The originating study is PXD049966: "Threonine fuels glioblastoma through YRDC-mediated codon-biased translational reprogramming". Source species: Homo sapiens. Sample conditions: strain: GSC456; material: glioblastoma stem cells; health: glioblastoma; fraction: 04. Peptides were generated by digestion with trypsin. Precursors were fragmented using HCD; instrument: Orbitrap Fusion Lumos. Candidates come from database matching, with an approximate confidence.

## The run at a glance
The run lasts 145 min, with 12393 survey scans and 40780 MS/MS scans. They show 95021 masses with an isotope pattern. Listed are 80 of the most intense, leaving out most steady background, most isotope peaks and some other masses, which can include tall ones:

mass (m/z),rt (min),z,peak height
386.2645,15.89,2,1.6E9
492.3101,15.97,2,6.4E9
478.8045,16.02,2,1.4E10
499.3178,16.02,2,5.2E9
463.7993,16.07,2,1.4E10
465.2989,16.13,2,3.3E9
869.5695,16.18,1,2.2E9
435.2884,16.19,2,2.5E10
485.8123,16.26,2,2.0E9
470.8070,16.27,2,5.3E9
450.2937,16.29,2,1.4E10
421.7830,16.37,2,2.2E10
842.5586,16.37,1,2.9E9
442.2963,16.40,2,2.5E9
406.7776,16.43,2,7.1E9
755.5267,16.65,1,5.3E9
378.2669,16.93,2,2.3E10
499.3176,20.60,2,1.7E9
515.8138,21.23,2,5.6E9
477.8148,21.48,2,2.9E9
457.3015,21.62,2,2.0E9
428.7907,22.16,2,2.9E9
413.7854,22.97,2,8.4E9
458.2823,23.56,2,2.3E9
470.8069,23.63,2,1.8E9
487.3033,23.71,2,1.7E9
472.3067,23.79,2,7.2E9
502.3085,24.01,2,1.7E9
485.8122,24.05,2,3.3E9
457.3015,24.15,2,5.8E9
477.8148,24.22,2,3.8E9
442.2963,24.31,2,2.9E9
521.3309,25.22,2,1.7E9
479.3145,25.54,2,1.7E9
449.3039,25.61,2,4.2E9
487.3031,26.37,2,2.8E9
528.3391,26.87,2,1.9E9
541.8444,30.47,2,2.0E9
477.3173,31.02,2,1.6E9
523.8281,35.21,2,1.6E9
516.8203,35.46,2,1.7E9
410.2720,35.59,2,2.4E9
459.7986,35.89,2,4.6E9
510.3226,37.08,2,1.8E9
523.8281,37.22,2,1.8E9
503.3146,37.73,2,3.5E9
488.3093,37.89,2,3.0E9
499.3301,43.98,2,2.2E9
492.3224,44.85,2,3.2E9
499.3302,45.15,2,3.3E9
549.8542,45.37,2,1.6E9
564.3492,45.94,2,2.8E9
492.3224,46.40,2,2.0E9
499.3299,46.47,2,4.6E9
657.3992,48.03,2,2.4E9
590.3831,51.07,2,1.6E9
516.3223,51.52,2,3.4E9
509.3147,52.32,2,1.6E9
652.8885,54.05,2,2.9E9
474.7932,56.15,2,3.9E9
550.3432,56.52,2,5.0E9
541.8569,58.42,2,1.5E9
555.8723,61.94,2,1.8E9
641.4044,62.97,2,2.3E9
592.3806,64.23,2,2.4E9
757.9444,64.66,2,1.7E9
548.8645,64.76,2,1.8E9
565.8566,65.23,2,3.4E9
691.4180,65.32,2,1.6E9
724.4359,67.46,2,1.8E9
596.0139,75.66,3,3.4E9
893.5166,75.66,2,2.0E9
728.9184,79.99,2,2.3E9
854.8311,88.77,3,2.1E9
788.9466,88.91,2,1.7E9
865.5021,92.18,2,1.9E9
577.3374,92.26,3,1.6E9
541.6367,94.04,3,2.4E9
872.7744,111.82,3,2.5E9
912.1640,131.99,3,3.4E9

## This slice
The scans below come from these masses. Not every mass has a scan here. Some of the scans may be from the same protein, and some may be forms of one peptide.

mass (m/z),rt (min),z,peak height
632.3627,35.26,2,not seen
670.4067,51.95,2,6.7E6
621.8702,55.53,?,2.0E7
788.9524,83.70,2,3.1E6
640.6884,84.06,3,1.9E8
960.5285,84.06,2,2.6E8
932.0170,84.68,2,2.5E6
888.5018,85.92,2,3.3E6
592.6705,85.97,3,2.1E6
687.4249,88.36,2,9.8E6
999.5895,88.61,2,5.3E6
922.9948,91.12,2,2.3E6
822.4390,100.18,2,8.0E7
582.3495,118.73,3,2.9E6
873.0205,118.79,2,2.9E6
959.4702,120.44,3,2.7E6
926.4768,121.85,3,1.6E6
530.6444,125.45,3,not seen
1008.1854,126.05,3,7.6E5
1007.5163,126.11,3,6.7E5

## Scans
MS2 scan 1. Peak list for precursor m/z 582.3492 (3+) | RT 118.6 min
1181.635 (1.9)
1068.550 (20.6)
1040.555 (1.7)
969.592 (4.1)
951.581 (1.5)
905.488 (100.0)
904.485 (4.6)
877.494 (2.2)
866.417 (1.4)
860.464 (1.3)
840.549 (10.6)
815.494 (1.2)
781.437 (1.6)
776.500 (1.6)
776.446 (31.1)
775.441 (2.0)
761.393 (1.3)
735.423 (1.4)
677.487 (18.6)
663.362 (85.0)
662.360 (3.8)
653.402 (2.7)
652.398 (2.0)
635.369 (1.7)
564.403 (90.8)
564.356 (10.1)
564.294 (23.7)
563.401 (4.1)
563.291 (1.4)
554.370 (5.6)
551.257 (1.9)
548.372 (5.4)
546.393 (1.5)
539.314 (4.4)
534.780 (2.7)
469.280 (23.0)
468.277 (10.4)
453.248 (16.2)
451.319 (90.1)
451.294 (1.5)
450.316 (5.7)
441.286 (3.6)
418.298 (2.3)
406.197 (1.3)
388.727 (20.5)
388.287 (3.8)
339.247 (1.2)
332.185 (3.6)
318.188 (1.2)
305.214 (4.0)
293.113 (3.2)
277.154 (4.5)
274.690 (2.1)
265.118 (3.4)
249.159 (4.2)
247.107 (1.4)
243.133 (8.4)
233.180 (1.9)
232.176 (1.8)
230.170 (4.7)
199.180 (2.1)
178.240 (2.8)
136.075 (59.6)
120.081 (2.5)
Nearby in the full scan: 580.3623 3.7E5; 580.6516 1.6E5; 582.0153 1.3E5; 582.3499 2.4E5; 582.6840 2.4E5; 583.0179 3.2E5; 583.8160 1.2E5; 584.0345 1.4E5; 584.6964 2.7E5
Sequences that fit:
1) (tmtpro)-SGDVIEYLLK(tmtpro) (99%)
Fragment ions:
Y immonium: 136.075
internal IE: 243.133
internal YL-CO: 249.159
internal EY-CO: 265.118
internal YL: 277.154
internal EY: 293.113
whole tag: 305.214
y3²⁺: 339.247
internal IEY: 406.197
y1: 451.319
y2-H2O: 546.393
b3: 564.294
y2: 564.403
a4: 635.369
b4: 663.362
y3: 677.487
b5: 776.446
y4: 840.549
a6: 877.494
b6: 905.488
y5-H2O: 951.581
y5: 969.592
a7: 1040.555
b7: 1068.550
b8: 1181.635

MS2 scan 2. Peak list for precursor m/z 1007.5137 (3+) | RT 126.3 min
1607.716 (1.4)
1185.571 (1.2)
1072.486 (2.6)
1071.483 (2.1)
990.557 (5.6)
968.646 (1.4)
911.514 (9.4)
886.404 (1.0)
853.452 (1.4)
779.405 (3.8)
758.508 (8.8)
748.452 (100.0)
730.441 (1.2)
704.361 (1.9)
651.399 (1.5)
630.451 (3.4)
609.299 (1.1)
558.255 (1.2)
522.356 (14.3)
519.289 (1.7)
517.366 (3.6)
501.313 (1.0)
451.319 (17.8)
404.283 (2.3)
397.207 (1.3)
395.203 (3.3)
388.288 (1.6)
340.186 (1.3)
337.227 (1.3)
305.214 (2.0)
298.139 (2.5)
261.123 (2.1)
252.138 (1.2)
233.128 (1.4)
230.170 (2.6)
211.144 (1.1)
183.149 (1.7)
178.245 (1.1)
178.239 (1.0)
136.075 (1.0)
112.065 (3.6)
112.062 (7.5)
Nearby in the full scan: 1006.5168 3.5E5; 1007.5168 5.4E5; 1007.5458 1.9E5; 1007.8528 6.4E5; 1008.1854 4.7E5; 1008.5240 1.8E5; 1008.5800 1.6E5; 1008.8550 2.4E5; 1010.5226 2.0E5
Sequences that fit:
1) (tmtpro)-VILQPIEGIM(ox)GSDYINANYVDGYR (90%)
Fragment ions:
Y immonium: 136.075
whole tag: 305.214
y3: 395.203
b1: 404.283
b2: 517.366
y5: 609.299
b3: 630.451
b4: 758.508
y7: 886.404
b6: 968.646
y9: 1071.483
y9+i: 1072.486

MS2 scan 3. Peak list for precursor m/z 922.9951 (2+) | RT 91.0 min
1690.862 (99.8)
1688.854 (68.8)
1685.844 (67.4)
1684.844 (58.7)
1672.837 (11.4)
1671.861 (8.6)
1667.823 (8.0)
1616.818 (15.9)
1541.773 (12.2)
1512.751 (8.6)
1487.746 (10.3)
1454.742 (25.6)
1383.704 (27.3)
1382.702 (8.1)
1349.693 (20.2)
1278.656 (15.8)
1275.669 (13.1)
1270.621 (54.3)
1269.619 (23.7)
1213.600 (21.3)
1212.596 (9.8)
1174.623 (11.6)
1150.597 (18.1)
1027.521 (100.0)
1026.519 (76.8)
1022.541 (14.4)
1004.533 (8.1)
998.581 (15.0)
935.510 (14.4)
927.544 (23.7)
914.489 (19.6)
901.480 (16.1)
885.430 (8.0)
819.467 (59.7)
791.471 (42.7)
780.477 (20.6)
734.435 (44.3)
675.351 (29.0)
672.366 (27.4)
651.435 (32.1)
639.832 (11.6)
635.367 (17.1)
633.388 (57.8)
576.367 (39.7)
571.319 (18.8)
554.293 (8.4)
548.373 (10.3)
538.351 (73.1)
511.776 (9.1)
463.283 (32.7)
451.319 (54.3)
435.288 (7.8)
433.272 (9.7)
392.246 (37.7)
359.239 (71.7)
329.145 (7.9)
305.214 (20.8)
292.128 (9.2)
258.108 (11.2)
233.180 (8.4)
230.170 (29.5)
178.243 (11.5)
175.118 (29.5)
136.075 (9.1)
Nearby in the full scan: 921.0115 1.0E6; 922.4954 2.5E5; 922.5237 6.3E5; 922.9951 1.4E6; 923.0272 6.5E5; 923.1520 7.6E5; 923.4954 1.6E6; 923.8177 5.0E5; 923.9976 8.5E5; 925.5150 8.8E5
Sequences that fit:
1) (tmtpro)-SALGWPQETPDLAR (99%)
Fragment ions:
y1: 175.118
whole tag: 305.214
y3: 359.239
b1: 392.246
a2: 435.288
b2: 463.283
a3: 548.373
y5-NH3: 554.293
y5: 571.319
b3: 576.367
b4: 633.388
y6: 672.366
a5: 791.471
b5: 819.467
y9: 1026.519
y10: 1212.596
y11: 1269.619
y12: 1382.702

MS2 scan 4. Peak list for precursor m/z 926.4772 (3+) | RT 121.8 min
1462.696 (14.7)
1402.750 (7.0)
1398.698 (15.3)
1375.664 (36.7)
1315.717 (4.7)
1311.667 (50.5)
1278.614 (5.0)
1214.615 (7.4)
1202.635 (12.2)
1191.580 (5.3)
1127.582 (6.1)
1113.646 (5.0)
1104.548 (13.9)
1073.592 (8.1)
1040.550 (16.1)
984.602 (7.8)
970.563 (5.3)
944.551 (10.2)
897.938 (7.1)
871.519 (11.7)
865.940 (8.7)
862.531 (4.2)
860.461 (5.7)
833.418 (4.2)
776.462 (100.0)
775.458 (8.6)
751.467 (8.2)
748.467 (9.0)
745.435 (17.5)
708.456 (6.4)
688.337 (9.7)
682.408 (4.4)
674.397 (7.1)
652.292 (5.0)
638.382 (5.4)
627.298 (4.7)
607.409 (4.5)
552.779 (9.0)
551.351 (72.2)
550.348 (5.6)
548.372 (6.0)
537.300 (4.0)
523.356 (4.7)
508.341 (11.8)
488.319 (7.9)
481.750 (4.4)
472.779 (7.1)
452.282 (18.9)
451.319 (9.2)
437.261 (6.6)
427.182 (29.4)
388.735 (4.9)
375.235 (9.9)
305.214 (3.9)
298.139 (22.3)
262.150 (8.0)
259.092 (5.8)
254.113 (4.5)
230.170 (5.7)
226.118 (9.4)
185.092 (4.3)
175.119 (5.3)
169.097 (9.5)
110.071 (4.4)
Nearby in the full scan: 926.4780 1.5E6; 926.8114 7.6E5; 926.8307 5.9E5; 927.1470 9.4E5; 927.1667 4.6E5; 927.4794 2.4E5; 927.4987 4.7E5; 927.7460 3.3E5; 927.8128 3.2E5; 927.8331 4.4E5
Sequences that fit:
1) (tmtpro)-FVPQPAEELSPSSPM(ox)DAWILSR (99%)
Fragment ions:
internal PA: 169.097
y1: 175.119
internal SP: 185.092
internal PQ: 226.118
internal EE: 259.092
y2: 262.150
internal PAE: 298.139
whole tag: 305.214
y3: 375.235
internal PAEE: 427.182
b1: 452.282
y4: 488.319
a2: 523.356
b2: 551.351
y9²⁺: 552.779
internal PAEELS: 627.298
internal PQPAEE: 652.292
y5: 674.397
y12²⁺: 688.337
y6: 745.435
a4: 748.467
b4: 776.462
y7: 860.461
b6: 944.551
y9-CH4SO: 1040.550
b7: 1073.592
y9: 1104.548
y10-CH4SO: 1127.582
y10: 1191.580
b8: 1202.635
y11-CH4SO: 1214.615
y11: 1278.614
y12-CH4SO: 1311.667
b9: 1315.717
y12: 1375.664
y13-CH4SO: 1398.698
b10: 1402.750
y13: 1462.696
Probably mixed in: (tmtpro)-YGIIC(cam)M(ox)EDLIHEIYTVGK(tmtpro), 3+, precursor 926.83. Ions: y1 451.319, y2 508.341, y3 607.409, b3 638.382, y4 708.456, b4 751.467, y5 871.519, y6 984.602, y7 1113.646

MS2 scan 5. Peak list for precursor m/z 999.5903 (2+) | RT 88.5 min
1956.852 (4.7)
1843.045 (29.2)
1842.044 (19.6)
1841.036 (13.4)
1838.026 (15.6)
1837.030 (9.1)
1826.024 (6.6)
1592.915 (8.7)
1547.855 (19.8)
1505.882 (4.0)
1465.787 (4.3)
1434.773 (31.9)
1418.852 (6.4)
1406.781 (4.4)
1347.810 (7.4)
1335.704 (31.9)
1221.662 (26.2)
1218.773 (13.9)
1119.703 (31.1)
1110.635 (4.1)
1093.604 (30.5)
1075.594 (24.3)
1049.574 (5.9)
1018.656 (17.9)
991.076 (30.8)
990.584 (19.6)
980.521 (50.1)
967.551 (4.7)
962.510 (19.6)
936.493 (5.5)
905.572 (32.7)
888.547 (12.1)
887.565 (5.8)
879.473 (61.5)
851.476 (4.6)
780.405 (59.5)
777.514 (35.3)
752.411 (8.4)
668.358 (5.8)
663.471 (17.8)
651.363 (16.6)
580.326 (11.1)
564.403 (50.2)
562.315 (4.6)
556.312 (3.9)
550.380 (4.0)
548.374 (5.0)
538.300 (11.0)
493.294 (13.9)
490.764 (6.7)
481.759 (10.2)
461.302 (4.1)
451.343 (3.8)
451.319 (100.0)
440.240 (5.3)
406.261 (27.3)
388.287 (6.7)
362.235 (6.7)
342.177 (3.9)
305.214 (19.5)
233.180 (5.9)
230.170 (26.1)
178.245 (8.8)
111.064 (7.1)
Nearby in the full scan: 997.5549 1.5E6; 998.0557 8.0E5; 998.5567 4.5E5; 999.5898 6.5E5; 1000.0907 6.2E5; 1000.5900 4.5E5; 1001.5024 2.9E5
Sequences that fit:
1) (tmtpro)-TSSAEVTIQNVIK(tmtpro) (99%)
Fragment ions:
whole tag: 305.214
internal QNV: 342.177
b1: 406.261
y1: 451.319
b2: 493.294
b3-H2O: 562.315
y2: 564.403
b3: 580.326
b4: 651.363
y3: 663.471
a5: 752.411
y4: 777.514
b5: 780.405
a6: 851.476
b6: 879.473
y5-NH3: 888.547
y5: 905.572
b7-H2O: 962.510
b7: 980.521
precursor-H2O²⁺: 990.584
precursor-NH3²⁺: 991.076
y6: 1018.656
b8-H2O: 1075.594
b8: 1093.604
y7: 1119.703
y8: 1218.773
b9: 1221.662
b10: 1335.704
y9: 1347.810
a11: 1406.781
y10: 1418.852
b11: 1434.773
y11: 1505.882
b12: 1547.855
y12: 1592.915

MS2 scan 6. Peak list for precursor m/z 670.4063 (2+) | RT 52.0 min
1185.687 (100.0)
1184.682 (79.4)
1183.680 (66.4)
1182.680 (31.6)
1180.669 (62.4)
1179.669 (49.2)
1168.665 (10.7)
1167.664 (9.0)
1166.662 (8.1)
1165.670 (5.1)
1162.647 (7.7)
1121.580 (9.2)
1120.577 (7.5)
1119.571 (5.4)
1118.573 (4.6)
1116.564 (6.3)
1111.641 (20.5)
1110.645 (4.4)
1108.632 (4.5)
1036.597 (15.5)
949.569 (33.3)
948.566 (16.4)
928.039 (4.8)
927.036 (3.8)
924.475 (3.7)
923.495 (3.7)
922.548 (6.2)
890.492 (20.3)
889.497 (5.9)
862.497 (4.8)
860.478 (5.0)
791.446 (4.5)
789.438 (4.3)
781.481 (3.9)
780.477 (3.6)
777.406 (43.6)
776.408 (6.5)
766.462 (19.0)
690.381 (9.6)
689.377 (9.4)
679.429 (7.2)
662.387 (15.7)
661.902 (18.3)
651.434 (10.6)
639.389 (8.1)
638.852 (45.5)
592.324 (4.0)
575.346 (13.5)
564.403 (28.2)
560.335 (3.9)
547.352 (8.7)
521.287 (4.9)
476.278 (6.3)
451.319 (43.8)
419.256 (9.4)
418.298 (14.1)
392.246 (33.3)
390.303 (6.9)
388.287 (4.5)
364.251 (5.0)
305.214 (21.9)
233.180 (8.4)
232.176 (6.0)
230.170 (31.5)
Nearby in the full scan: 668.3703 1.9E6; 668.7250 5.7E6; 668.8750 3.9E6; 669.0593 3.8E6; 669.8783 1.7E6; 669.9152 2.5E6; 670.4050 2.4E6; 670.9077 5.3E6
Sequences that fit:
1) (tmtpro)-SPAESIK(tmtpro) (98%)
Fragment ions:
whole tag: 305.214
a1: 364.251
b1: 392.246
y1: 451.319
b3: 560.335
y2: 564.403
y3: 651.434
b4: 689.377
b5: 776.408
y4: 780.477
b6: 889.497
y6: 948.566

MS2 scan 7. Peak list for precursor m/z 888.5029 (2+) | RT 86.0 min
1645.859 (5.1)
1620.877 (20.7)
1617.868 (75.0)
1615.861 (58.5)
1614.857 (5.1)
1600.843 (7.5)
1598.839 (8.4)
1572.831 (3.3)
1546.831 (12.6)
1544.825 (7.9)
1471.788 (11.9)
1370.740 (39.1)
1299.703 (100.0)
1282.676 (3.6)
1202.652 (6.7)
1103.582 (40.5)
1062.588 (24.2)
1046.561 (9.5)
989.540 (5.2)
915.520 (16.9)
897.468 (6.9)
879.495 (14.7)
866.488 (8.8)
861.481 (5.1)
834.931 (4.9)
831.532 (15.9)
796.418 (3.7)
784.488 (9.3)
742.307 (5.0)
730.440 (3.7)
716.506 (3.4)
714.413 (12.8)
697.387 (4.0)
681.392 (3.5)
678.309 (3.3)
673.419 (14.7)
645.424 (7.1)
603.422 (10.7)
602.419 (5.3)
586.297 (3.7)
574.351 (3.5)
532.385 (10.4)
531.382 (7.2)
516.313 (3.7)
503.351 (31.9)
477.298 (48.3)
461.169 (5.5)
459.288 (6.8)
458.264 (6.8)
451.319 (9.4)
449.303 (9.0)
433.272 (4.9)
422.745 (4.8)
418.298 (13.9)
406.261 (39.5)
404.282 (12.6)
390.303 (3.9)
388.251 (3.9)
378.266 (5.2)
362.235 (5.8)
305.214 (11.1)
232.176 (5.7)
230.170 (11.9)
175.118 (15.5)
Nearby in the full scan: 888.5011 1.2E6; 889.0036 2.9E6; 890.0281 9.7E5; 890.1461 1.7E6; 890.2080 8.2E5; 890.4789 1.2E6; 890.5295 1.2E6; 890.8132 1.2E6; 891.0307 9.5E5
Sequences that fit:
1) (tmtpro)-TAPVGGGAFPTIVER (99%)
Fragment ions:
y1: 175.118
whole tag: 305.214
a1: 378.266
b1: 406.261
a2: 449.303
b2-H2O: 459.288
b2: 477.298
y4: 516.313
b3: 574.351
a4: 645.424
b4: 673.419
y6-NH3: 697.387
y6: 714.413
b5: 730.440
y7: 861.481
precursor-H2O²⁺: 879.495
b8: 915.520
y9: 989.540
y10: 1046.561
b9: 1062.588
y11: 1103.582
y12: 1202.652
y13-NH3: 1282.676
y13: 1299.703
y14: 1370.740

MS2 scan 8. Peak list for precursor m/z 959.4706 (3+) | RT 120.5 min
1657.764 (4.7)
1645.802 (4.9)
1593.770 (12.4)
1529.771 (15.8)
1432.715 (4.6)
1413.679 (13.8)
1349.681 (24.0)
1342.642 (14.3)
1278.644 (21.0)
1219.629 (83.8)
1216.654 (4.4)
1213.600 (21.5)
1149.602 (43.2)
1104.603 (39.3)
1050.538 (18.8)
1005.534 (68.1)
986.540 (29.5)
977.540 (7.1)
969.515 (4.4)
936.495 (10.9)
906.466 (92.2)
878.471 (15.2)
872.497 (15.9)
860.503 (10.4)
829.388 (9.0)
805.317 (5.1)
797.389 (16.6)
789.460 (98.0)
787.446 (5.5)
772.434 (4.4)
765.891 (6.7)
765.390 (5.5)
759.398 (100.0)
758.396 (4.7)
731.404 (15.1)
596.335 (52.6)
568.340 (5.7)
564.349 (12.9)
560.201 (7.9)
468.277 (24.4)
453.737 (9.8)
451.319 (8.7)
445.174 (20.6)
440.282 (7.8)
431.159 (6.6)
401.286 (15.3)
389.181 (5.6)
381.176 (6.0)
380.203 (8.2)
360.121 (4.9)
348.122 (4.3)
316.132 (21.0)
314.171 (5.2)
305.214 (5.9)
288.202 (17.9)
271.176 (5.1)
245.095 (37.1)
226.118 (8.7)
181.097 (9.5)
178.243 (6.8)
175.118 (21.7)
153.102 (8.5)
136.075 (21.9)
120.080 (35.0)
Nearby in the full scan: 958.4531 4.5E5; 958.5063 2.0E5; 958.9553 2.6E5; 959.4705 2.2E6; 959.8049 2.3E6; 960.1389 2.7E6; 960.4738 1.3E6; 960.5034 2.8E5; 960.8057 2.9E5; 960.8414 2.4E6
Sequences that fit:
1) (tmtpro)-YQYFVVDPM(ox)AEYNM(ox)PQYILR (99%)
Fragment ions:
F immonium: 120.080
Y immonium: 136.075
y1: 175.118
internal PQ: 226.118
internal PM(ox): 245.095
y2-NH3: 271.176
y2: 288.202
whole tag: 305.214
internal VVD: 314.171
internal PM(ox)A: 316.132
internal M(ox)AE: 348.122
internal DPM(ox): 360.121
internal PQY: 389.181
y3: 401.286
internal DPM(ox)A: 431.159
a1: 440.282
internal PM(ox)AE: 445.174
b1: 468.277
y4: 564.349
a2: 568.340
b2: 596.335
a3: 731.404
b3: 759.398
y6-NH3: 772.434
y6: 789.460
y13-CH4SO²⁺: 797.389
y13²⁺: 829.388
y7-CH4SO: 872.497
a4: 878.471
b4: 906.466
y7: 936.495
a5: 977.540
y8-CH4SO: 986.540
b5: 1005.534
y8: 1050.538
b6: 1104.603
y9-CH4SO: 1149.602
y9: 1213.600
b7: 1219.629
y10-CH4SO: 1278.644
y10: 1342.642
y11-CH4SO: 1349.681
y11: 1413.679
y13-CH4SO: 1593.770
y13: 1657.764

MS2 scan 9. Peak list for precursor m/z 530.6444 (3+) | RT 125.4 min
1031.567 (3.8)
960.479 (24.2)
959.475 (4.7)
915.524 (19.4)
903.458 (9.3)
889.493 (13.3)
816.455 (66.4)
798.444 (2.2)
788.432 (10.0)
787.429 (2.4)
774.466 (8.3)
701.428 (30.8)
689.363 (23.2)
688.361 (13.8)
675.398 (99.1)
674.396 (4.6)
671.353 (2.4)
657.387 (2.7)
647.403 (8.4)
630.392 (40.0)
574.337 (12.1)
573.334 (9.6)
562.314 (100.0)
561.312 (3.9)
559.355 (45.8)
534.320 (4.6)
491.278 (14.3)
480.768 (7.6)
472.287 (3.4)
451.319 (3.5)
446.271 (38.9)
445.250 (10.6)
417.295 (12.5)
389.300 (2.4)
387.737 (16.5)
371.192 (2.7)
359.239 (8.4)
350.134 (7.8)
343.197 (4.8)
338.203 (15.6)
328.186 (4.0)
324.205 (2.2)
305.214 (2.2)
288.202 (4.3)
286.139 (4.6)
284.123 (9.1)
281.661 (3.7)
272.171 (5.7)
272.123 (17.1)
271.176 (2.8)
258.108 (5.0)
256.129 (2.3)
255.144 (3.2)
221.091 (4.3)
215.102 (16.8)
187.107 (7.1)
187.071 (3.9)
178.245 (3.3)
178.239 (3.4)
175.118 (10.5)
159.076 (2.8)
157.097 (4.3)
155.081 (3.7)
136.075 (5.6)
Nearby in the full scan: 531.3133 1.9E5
Sequences that fit:
1) (tmtpro)-GEAIVDAALSALR (99%)
Fragment ions:
internal SA: 159.076
y1: 175.118
internal DA: 187.071
internal VD-CO: 187.107
internal VD: 215.102
internal DAA: 258.108
y2-NH3: 271.176
internal VDA: 286.139
y2: 288.202
whole tag: 305.214
internal IVD: 328.186
internal AALS: 343.197
y3: 359.239
internal DAAL: 371.192
y4: 446.271
b2: 491.278
a3: 534.320
y5: 559.355
b3: 562.314
y6: 630.392
a4: 647.403
b4-H2O: 657.387
b4: 675.398
y7: 701.428
b5: 774.466
y8-H2O: 798.444
y8: 816.455
b6: 889.493
y9: 915.524
b8: 1031.567

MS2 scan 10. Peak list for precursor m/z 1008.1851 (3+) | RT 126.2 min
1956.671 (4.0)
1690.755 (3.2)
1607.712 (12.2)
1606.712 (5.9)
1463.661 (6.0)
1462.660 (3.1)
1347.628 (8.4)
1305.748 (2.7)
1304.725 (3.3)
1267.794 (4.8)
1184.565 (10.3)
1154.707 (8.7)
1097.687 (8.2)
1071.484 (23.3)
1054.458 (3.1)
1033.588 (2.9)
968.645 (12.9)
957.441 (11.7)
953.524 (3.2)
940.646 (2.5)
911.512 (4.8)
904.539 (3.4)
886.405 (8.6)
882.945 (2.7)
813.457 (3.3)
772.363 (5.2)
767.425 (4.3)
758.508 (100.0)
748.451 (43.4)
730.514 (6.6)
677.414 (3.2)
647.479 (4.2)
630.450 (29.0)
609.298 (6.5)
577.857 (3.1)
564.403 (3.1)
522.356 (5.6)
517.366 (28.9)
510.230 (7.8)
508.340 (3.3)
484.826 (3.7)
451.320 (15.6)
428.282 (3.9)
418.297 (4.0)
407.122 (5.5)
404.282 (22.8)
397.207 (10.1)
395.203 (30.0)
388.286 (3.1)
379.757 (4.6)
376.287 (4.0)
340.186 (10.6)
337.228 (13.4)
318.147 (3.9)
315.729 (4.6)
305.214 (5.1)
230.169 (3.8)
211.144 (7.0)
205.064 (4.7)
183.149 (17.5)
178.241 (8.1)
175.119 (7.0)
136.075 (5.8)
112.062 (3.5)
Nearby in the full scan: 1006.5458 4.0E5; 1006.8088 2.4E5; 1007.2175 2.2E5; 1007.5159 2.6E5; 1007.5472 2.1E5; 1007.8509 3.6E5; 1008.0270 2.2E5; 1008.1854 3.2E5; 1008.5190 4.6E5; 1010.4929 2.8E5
Sequences that fit:
1) (tmtpro)-VILQPIEGIM(ox)GSDYINANYVDGYR picked at isotope +2 (99%)
Fragment ions:
Y immonium: 136.075
y1: 175.119
internal PI-CO: 183.149
internal M(ox)G: 205.064
internal PI: 211.144
whole tag: 305.214
internal GIM(ox): 318.147
internal PIE: 340.186
a1: 376.287
y3: 395.203
internal PIEG: 397.207
b1: 404.282
internal M(ox)GSD: 407.122
y4: 510.230
b2: 517.366
y5: 609.298
b3: 630.450
a4: 730.514
b4: 758.508
y6: 772.363
y7: 886.405
a6: 940.646
y8: 957.441
b6: 968.645
y9-NH3: 1054.458
y9: 1071.484
b7: 1097.687
b8: 1154.707
y10: 1184.565
b9: 1267.794
y11: 1347.628
y12: 1462.660
y12+i: 1463.661
y14: 1606.712
y14+i: 1607.712

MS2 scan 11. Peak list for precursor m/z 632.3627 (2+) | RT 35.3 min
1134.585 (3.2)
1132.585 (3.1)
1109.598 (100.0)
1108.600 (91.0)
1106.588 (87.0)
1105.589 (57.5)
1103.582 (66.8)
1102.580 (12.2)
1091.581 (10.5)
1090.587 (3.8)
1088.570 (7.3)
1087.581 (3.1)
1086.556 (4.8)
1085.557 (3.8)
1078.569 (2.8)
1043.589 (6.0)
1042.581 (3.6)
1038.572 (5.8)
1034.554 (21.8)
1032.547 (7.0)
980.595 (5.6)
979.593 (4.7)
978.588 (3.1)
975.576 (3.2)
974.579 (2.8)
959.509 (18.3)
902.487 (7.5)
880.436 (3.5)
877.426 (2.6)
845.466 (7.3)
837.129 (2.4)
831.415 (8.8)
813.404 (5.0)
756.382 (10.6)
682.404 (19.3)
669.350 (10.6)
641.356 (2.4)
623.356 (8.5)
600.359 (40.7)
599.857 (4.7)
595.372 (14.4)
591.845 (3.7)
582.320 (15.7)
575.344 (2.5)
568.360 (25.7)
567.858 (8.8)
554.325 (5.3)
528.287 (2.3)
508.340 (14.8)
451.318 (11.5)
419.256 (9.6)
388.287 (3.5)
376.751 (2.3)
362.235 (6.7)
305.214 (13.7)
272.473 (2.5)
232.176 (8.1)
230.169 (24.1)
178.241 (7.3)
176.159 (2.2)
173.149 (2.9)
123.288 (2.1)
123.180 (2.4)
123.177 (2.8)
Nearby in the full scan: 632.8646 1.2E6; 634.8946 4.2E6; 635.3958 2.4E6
Sequences that fit:
1) (tmtpro)-GGYSSGK(tmtpro) (99%)
Fragment ions:
whole tag: 305.214
b1: 362.235
b2: 419.256
y1: 451.318
y2: 508.340
a3: 554.325
b3: 582.320
y3: 595.372
precursor-H2O²⁺: 623.356
a4: 641.356
b4: 669.350
y4: 682.404
b5: 756.382
b6: 813.404
y5: 845.466
y6: 902.487

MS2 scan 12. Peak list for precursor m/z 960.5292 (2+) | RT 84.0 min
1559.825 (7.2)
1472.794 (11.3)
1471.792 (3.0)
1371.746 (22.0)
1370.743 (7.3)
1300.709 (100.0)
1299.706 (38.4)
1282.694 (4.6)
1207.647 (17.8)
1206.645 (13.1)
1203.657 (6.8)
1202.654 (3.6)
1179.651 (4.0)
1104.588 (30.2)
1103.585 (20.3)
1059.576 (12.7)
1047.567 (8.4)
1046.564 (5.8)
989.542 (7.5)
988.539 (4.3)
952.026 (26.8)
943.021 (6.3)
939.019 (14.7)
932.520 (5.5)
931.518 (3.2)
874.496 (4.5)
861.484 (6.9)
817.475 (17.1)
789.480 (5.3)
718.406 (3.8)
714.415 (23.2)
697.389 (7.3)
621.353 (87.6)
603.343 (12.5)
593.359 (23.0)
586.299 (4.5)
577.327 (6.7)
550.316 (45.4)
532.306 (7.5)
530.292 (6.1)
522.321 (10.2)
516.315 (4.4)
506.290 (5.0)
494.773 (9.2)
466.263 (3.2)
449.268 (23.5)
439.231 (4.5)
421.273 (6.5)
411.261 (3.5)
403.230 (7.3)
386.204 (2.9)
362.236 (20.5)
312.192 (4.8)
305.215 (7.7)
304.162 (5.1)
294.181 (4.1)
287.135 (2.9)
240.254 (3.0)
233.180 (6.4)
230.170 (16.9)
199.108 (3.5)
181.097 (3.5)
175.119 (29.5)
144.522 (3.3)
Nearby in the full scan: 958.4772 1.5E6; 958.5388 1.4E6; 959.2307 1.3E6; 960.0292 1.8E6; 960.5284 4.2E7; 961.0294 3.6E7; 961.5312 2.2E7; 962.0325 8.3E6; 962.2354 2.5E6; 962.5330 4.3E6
Compared with scan 7, this peptide measures about 144.05 Da heavier. The peaks in common include scan 7's y6, y7, y9, y10, y11, y12, y13 and y14. Shifted by that mass: scan 7's b1 to 550.316 (b3 here), b2 to 621.353 (b4 here), b3 to 718.406 (b5 here), b4 to 817.475 (b6 here), b5 to 874.496 (b7 here).
Sequences that fit:
1) (tmtpro)-GSTAPVGGGAFPTIVER (99%)
Fragment ions:
y1: 175.119
internal PT-H2O: 181.097
internal PT: 199.108
y2-NH3: 287.135
internal PTI-H2O: 294.181
y2: 304.162
whole tag: 305.215
internal PTI: 312.192
b1: 362.236
y3-NH3: 386.204
y3: 403.230
internal PTIV: 411.261
a2: 421.273
internal PVGGGA: 439.231
b2: 449.268
y4: 516.315
a3: 522.321
b3-H2O: 532.306
b3: 550.316
a4: 593.359
b4-H2O: 603.343
b4: 621.353
y6-NH3: 697.389
y6: 714.415
b5: 718.406
a6: 789.480
b6: 817.475
y7: 861.484
b7: 874.496
b8: 931.518
y8: 932.520
b9: 988.539
y9: 989.542
y10: 1046.564
b10: 1059.576
y11: 1103.585
y12: 1202.654
b11: 1206.645
b11+i: 1207.647
y13: 1299.706
y14: 1370.743
y15: 1471.792

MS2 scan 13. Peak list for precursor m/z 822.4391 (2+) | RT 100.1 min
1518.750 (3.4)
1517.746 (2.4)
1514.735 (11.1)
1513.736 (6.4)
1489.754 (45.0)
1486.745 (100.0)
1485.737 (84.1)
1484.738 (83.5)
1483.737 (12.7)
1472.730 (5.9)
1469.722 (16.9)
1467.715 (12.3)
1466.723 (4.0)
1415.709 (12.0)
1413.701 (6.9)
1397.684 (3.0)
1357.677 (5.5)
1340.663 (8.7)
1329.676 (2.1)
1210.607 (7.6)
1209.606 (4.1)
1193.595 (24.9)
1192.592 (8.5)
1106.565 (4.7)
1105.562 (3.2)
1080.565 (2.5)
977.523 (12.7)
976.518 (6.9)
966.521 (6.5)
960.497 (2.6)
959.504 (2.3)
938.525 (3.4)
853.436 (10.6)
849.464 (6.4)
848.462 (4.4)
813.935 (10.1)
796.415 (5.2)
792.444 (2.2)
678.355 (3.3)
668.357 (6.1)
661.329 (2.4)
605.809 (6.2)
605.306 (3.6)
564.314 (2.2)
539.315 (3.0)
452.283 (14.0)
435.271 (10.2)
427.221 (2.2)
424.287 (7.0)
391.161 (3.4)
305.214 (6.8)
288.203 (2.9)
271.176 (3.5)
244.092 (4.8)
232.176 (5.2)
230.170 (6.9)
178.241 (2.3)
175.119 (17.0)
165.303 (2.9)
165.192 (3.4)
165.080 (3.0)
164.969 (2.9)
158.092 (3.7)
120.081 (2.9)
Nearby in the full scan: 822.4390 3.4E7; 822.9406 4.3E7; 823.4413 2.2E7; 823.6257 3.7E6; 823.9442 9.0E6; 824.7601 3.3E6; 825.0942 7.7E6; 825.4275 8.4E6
Sequences that fit:
1) (tmtpro)-FSEQGINEFLR (99%)
Fragment ions:
F immonium: 120.081
y1-NH3: 158.092
y1: 175.119
y2-NH3: 271.176
y2: 288.203
whole tag: 305.214
internal NEF: 391.161
a1: 424.287
y3: 435.271
b1: 452.283
b2: 539.315
y4: 564.314
y5-NH3: 661.329
b3: 668.357
y5: 678.355
b4: 796.415
y7: 848.462
b5: 853.436
a6: 938.525
b6: 966.521
y8: 976.518
b7: 1080.565
y9: 1105.562
y10: 1192.592
b8: 1209.606

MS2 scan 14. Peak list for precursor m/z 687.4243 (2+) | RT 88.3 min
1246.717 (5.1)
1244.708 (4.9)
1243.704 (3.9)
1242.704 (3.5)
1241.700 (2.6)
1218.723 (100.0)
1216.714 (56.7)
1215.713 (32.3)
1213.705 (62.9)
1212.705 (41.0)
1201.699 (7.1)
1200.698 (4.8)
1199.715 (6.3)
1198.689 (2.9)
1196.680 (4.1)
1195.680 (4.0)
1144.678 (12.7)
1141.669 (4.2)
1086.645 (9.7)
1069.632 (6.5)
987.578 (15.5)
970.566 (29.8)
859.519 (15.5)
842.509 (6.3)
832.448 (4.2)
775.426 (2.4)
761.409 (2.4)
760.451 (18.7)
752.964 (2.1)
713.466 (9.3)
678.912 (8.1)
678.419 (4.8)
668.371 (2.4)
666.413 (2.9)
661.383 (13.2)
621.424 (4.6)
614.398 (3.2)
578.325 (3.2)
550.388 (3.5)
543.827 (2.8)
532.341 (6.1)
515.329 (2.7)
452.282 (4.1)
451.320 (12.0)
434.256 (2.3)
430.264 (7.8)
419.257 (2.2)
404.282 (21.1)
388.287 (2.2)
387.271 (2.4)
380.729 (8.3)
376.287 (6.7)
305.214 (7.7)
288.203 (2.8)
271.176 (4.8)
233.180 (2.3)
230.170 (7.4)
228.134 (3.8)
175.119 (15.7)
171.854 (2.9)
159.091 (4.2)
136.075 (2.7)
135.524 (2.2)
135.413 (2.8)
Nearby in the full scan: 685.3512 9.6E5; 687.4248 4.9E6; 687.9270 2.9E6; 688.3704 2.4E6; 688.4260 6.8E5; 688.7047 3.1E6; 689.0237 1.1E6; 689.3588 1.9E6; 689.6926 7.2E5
Sequences that fit:
1) (tmtpro)-VQEVVQVLR (99%)
Fragment ions:
y1: 175.119
y2-NH3: 271.176
y2: 288.203
whole tag: 305.214
a1: 376.287
y3: 387.271
b1: 404.282
y4: 515.329
b2: 532.341
y5: 614.398
b3: 661.383
precursor-H2O²⁺: 678.419
precursor-NH3²⁺: 678.912
y6: 713.466
b4: 760.451
y7: 842.509
b5: 859.519
y8: 970.566
b6: 987.578
b7: 1086.645

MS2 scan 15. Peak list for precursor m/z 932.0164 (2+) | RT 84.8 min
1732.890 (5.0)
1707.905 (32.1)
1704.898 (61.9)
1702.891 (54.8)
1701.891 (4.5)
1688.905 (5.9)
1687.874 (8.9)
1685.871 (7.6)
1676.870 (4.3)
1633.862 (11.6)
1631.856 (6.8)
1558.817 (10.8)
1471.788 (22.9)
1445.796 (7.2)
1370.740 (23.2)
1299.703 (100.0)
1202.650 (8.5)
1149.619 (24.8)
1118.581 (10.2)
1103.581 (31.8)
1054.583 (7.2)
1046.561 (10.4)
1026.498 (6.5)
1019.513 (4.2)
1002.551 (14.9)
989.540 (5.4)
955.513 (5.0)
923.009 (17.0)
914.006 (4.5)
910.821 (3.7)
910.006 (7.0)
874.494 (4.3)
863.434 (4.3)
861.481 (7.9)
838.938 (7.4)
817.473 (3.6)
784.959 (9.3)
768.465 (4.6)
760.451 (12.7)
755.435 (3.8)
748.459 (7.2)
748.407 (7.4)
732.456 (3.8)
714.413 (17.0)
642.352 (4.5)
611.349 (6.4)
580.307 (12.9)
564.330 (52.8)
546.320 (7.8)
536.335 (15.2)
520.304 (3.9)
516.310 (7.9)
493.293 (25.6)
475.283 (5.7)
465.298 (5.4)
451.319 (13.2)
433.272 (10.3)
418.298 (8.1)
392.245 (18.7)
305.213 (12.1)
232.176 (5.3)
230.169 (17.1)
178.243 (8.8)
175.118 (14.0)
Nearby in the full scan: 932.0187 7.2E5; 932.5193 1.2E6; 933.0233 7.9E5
Relative to scan 12, the neutral mass is about 57.03 Da lighter. Shared peaks include scan 12's y7, y9, y10, y11, y12, y13, y14 and y15. Shifted by that mass: scan 12's b2 to 392.245 (b1 here), b3 to 493.293 (b2 here), b4 to 564.330 (b3 here), b6 to 760.451 (b5 here), b7 to 817.473 (b6 here).
Sequences that fit:
1) (tmtpro)-STAPVGGGAFPTIVER (99%)
Fragment ions:
y1: 175.118
whole tag: 305.213
b1: 392.245
a2: 465.298
b2-H2O: 475.283
b2: 493.293
y4: 516.310
a3: 536.335
b3-H2O: 546.320
b3: 564.330
y6: 714.413
a5: 732.456
b5: 760.451
b6: 817.473
y7: 861.481
b7: 874.494
precursor-H2O²⁺: 923.009
y9: 989.540
b9: 1002.551
y10: 1046.561
y11: 1103.581
b10: 1149.619
y12: 1202.650
y13: 1299.703
y14: 1370.740
y15: 1471.788
b15: 1688.905

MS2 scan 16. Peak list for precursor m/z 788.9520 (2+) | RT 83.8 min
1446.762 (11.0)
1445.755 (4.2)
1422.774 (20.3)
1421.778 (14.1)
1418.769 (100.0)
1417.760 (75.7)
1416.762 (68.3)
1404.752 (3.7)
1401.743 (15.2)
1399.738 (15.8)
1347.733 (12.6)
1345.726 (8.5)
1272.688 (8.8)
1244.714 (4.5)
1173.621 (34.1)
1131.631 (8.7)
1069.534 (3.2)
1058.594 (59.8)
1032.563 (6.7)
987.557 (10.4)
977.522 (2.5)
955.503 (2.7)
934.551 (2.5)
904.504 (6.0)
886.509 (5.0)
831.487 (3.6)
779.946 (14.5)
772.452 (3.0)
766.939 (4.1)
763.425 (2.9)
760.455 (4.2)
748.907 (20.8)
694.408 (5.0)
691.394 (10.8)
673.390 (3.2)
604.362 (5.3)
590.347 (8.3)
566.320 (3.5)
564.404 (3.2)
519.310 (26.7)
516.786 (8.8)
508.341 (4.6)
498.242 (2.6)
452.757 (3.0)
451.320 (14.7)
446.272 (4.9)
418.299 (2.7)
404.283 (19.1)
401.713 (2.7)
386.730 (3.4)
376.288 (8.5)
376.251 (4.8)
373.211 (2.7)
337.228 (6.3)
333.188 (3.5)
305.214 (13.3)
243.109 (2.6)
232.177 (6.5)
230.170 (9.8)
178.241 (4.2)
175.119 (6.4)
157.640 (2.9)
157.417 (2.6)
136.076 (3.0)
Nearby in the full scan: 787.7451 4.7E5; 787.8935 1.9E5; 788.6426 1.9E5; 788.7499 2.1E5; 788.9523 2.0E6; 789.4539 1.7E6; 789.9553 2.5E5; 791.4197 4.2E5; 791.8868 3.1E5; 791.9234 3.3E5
Sequences that fit:
1) (tmtpro)-VDATVNQVLASR (99%)
Fragment ions:
y1: 175.119
whole tag: 305.214
y3: 333.188
a1: 376.288
b1: 404.283
y4: 446.272
b2: 519.310
b3: 590.347
b4: 691.394
b5-H2O: 772.452
precursor-H2O²⁺: 779.946
y8: 886.509
b6: 904.504
y9: 987.557
b7: 1032.563
y10: 1058.594
b8: 1131.631
y11: 1173.621
b9: 1244.714

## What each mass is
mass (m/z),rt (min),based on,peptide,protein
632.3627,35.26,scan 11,(tmtpro)-GGYSSGK(tmtpro),PDIA6
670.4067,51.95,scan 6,(tmtpro)-SPAESIK(tmtpro),VARS2 (or a close relative)
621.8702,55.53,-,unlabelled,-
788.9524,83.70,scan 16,(tmtpro)-VDATVNQVLASR,PDIA6
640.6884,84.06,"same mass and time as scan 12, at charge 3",(tmtpro)-GSTAPVGGGAFPTIVER,PDIA6
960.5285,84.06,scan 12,(tmtpro)-GSTAPVGGGAFPTIVER,PDIA6
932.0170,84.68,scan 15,(tmtpro)-STAPVGGGAFPTIVER,PDIA6
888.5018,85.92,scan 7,(tmtpro)-TAPVGGGAFPTIVER,PDIA6
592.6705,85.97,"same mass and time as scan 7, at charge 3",(tmtpro)-TAPVGGGAFPTIVER,PDIA6
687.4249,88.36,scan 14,(tmtpro)-VQEVVQVLR,VARS2
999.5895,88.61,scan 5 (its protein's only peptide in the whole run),(tmtpro)-TSSAEVTIQNVIK(tmtpro),ADGRE5 (rests on one peptide)
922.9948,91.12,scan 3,(tmtpro)-SALGWPQETPDLAR,VARS2
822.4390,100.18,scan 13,(tmtpro)-FSEQGINEFLR,PDIA6
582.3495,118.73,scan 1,(tmtpro)-SGDVIEYLLK(tmtpro),VARS2
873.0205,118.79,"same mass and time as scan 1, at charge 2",(tmtpro)-SGDVIEYLLK(tmtpro),VARS2
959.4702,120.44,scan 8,(tmtpro)-YQYFVVDPM(ox)AEYNM(ox)PQYILR,PTPRS (or a close relative)
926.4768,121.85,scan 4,(tmtpro)-FVPQPAEELSPSSPM(ox)DAWILSR,VARS2
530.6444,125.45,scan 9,(tmtpro)-GEAIVDAALSALR,PDIA6
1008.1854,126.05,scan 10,(tmtpro)-VILQPIEGIM(ox)GSDYINANYVDGYR picked at isotope +2,PTPRS
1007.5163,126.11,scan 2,(tmtpro)-VILQPIEGIM(ox)GSDYINANYVDGYR,PTPRS

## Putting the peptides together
- Scans 1, 3, 4, 6 and 14: 5 peptides of Valine--tRNA ligase, mitochondrial (VARS2, Q5ST30). These scans cover residues 68-74, 468-477, 595-608, 764-785 and 906-914 of its 1063 residues. 1 of the peptides could also come from a close relative.
- Scans 2, 8 and 10: 2 peptides of Receptor-type tyrosine-protein phosphatase S (PTPRS, Q13332). These scans cover residues 1433-1456 and 1802-1821 of its 1948 residues. 1 of the peptides could also come from a close relative.
- Scans 7, 9, 11, 12, 13, 15 and 16: 7 peptides of Protein disulfide-isomerase A6 (PDIA6, Q15084). These scans cover residues 120-132, 144-150, 220-231, 376-386 and 393-409 of its 440 residues.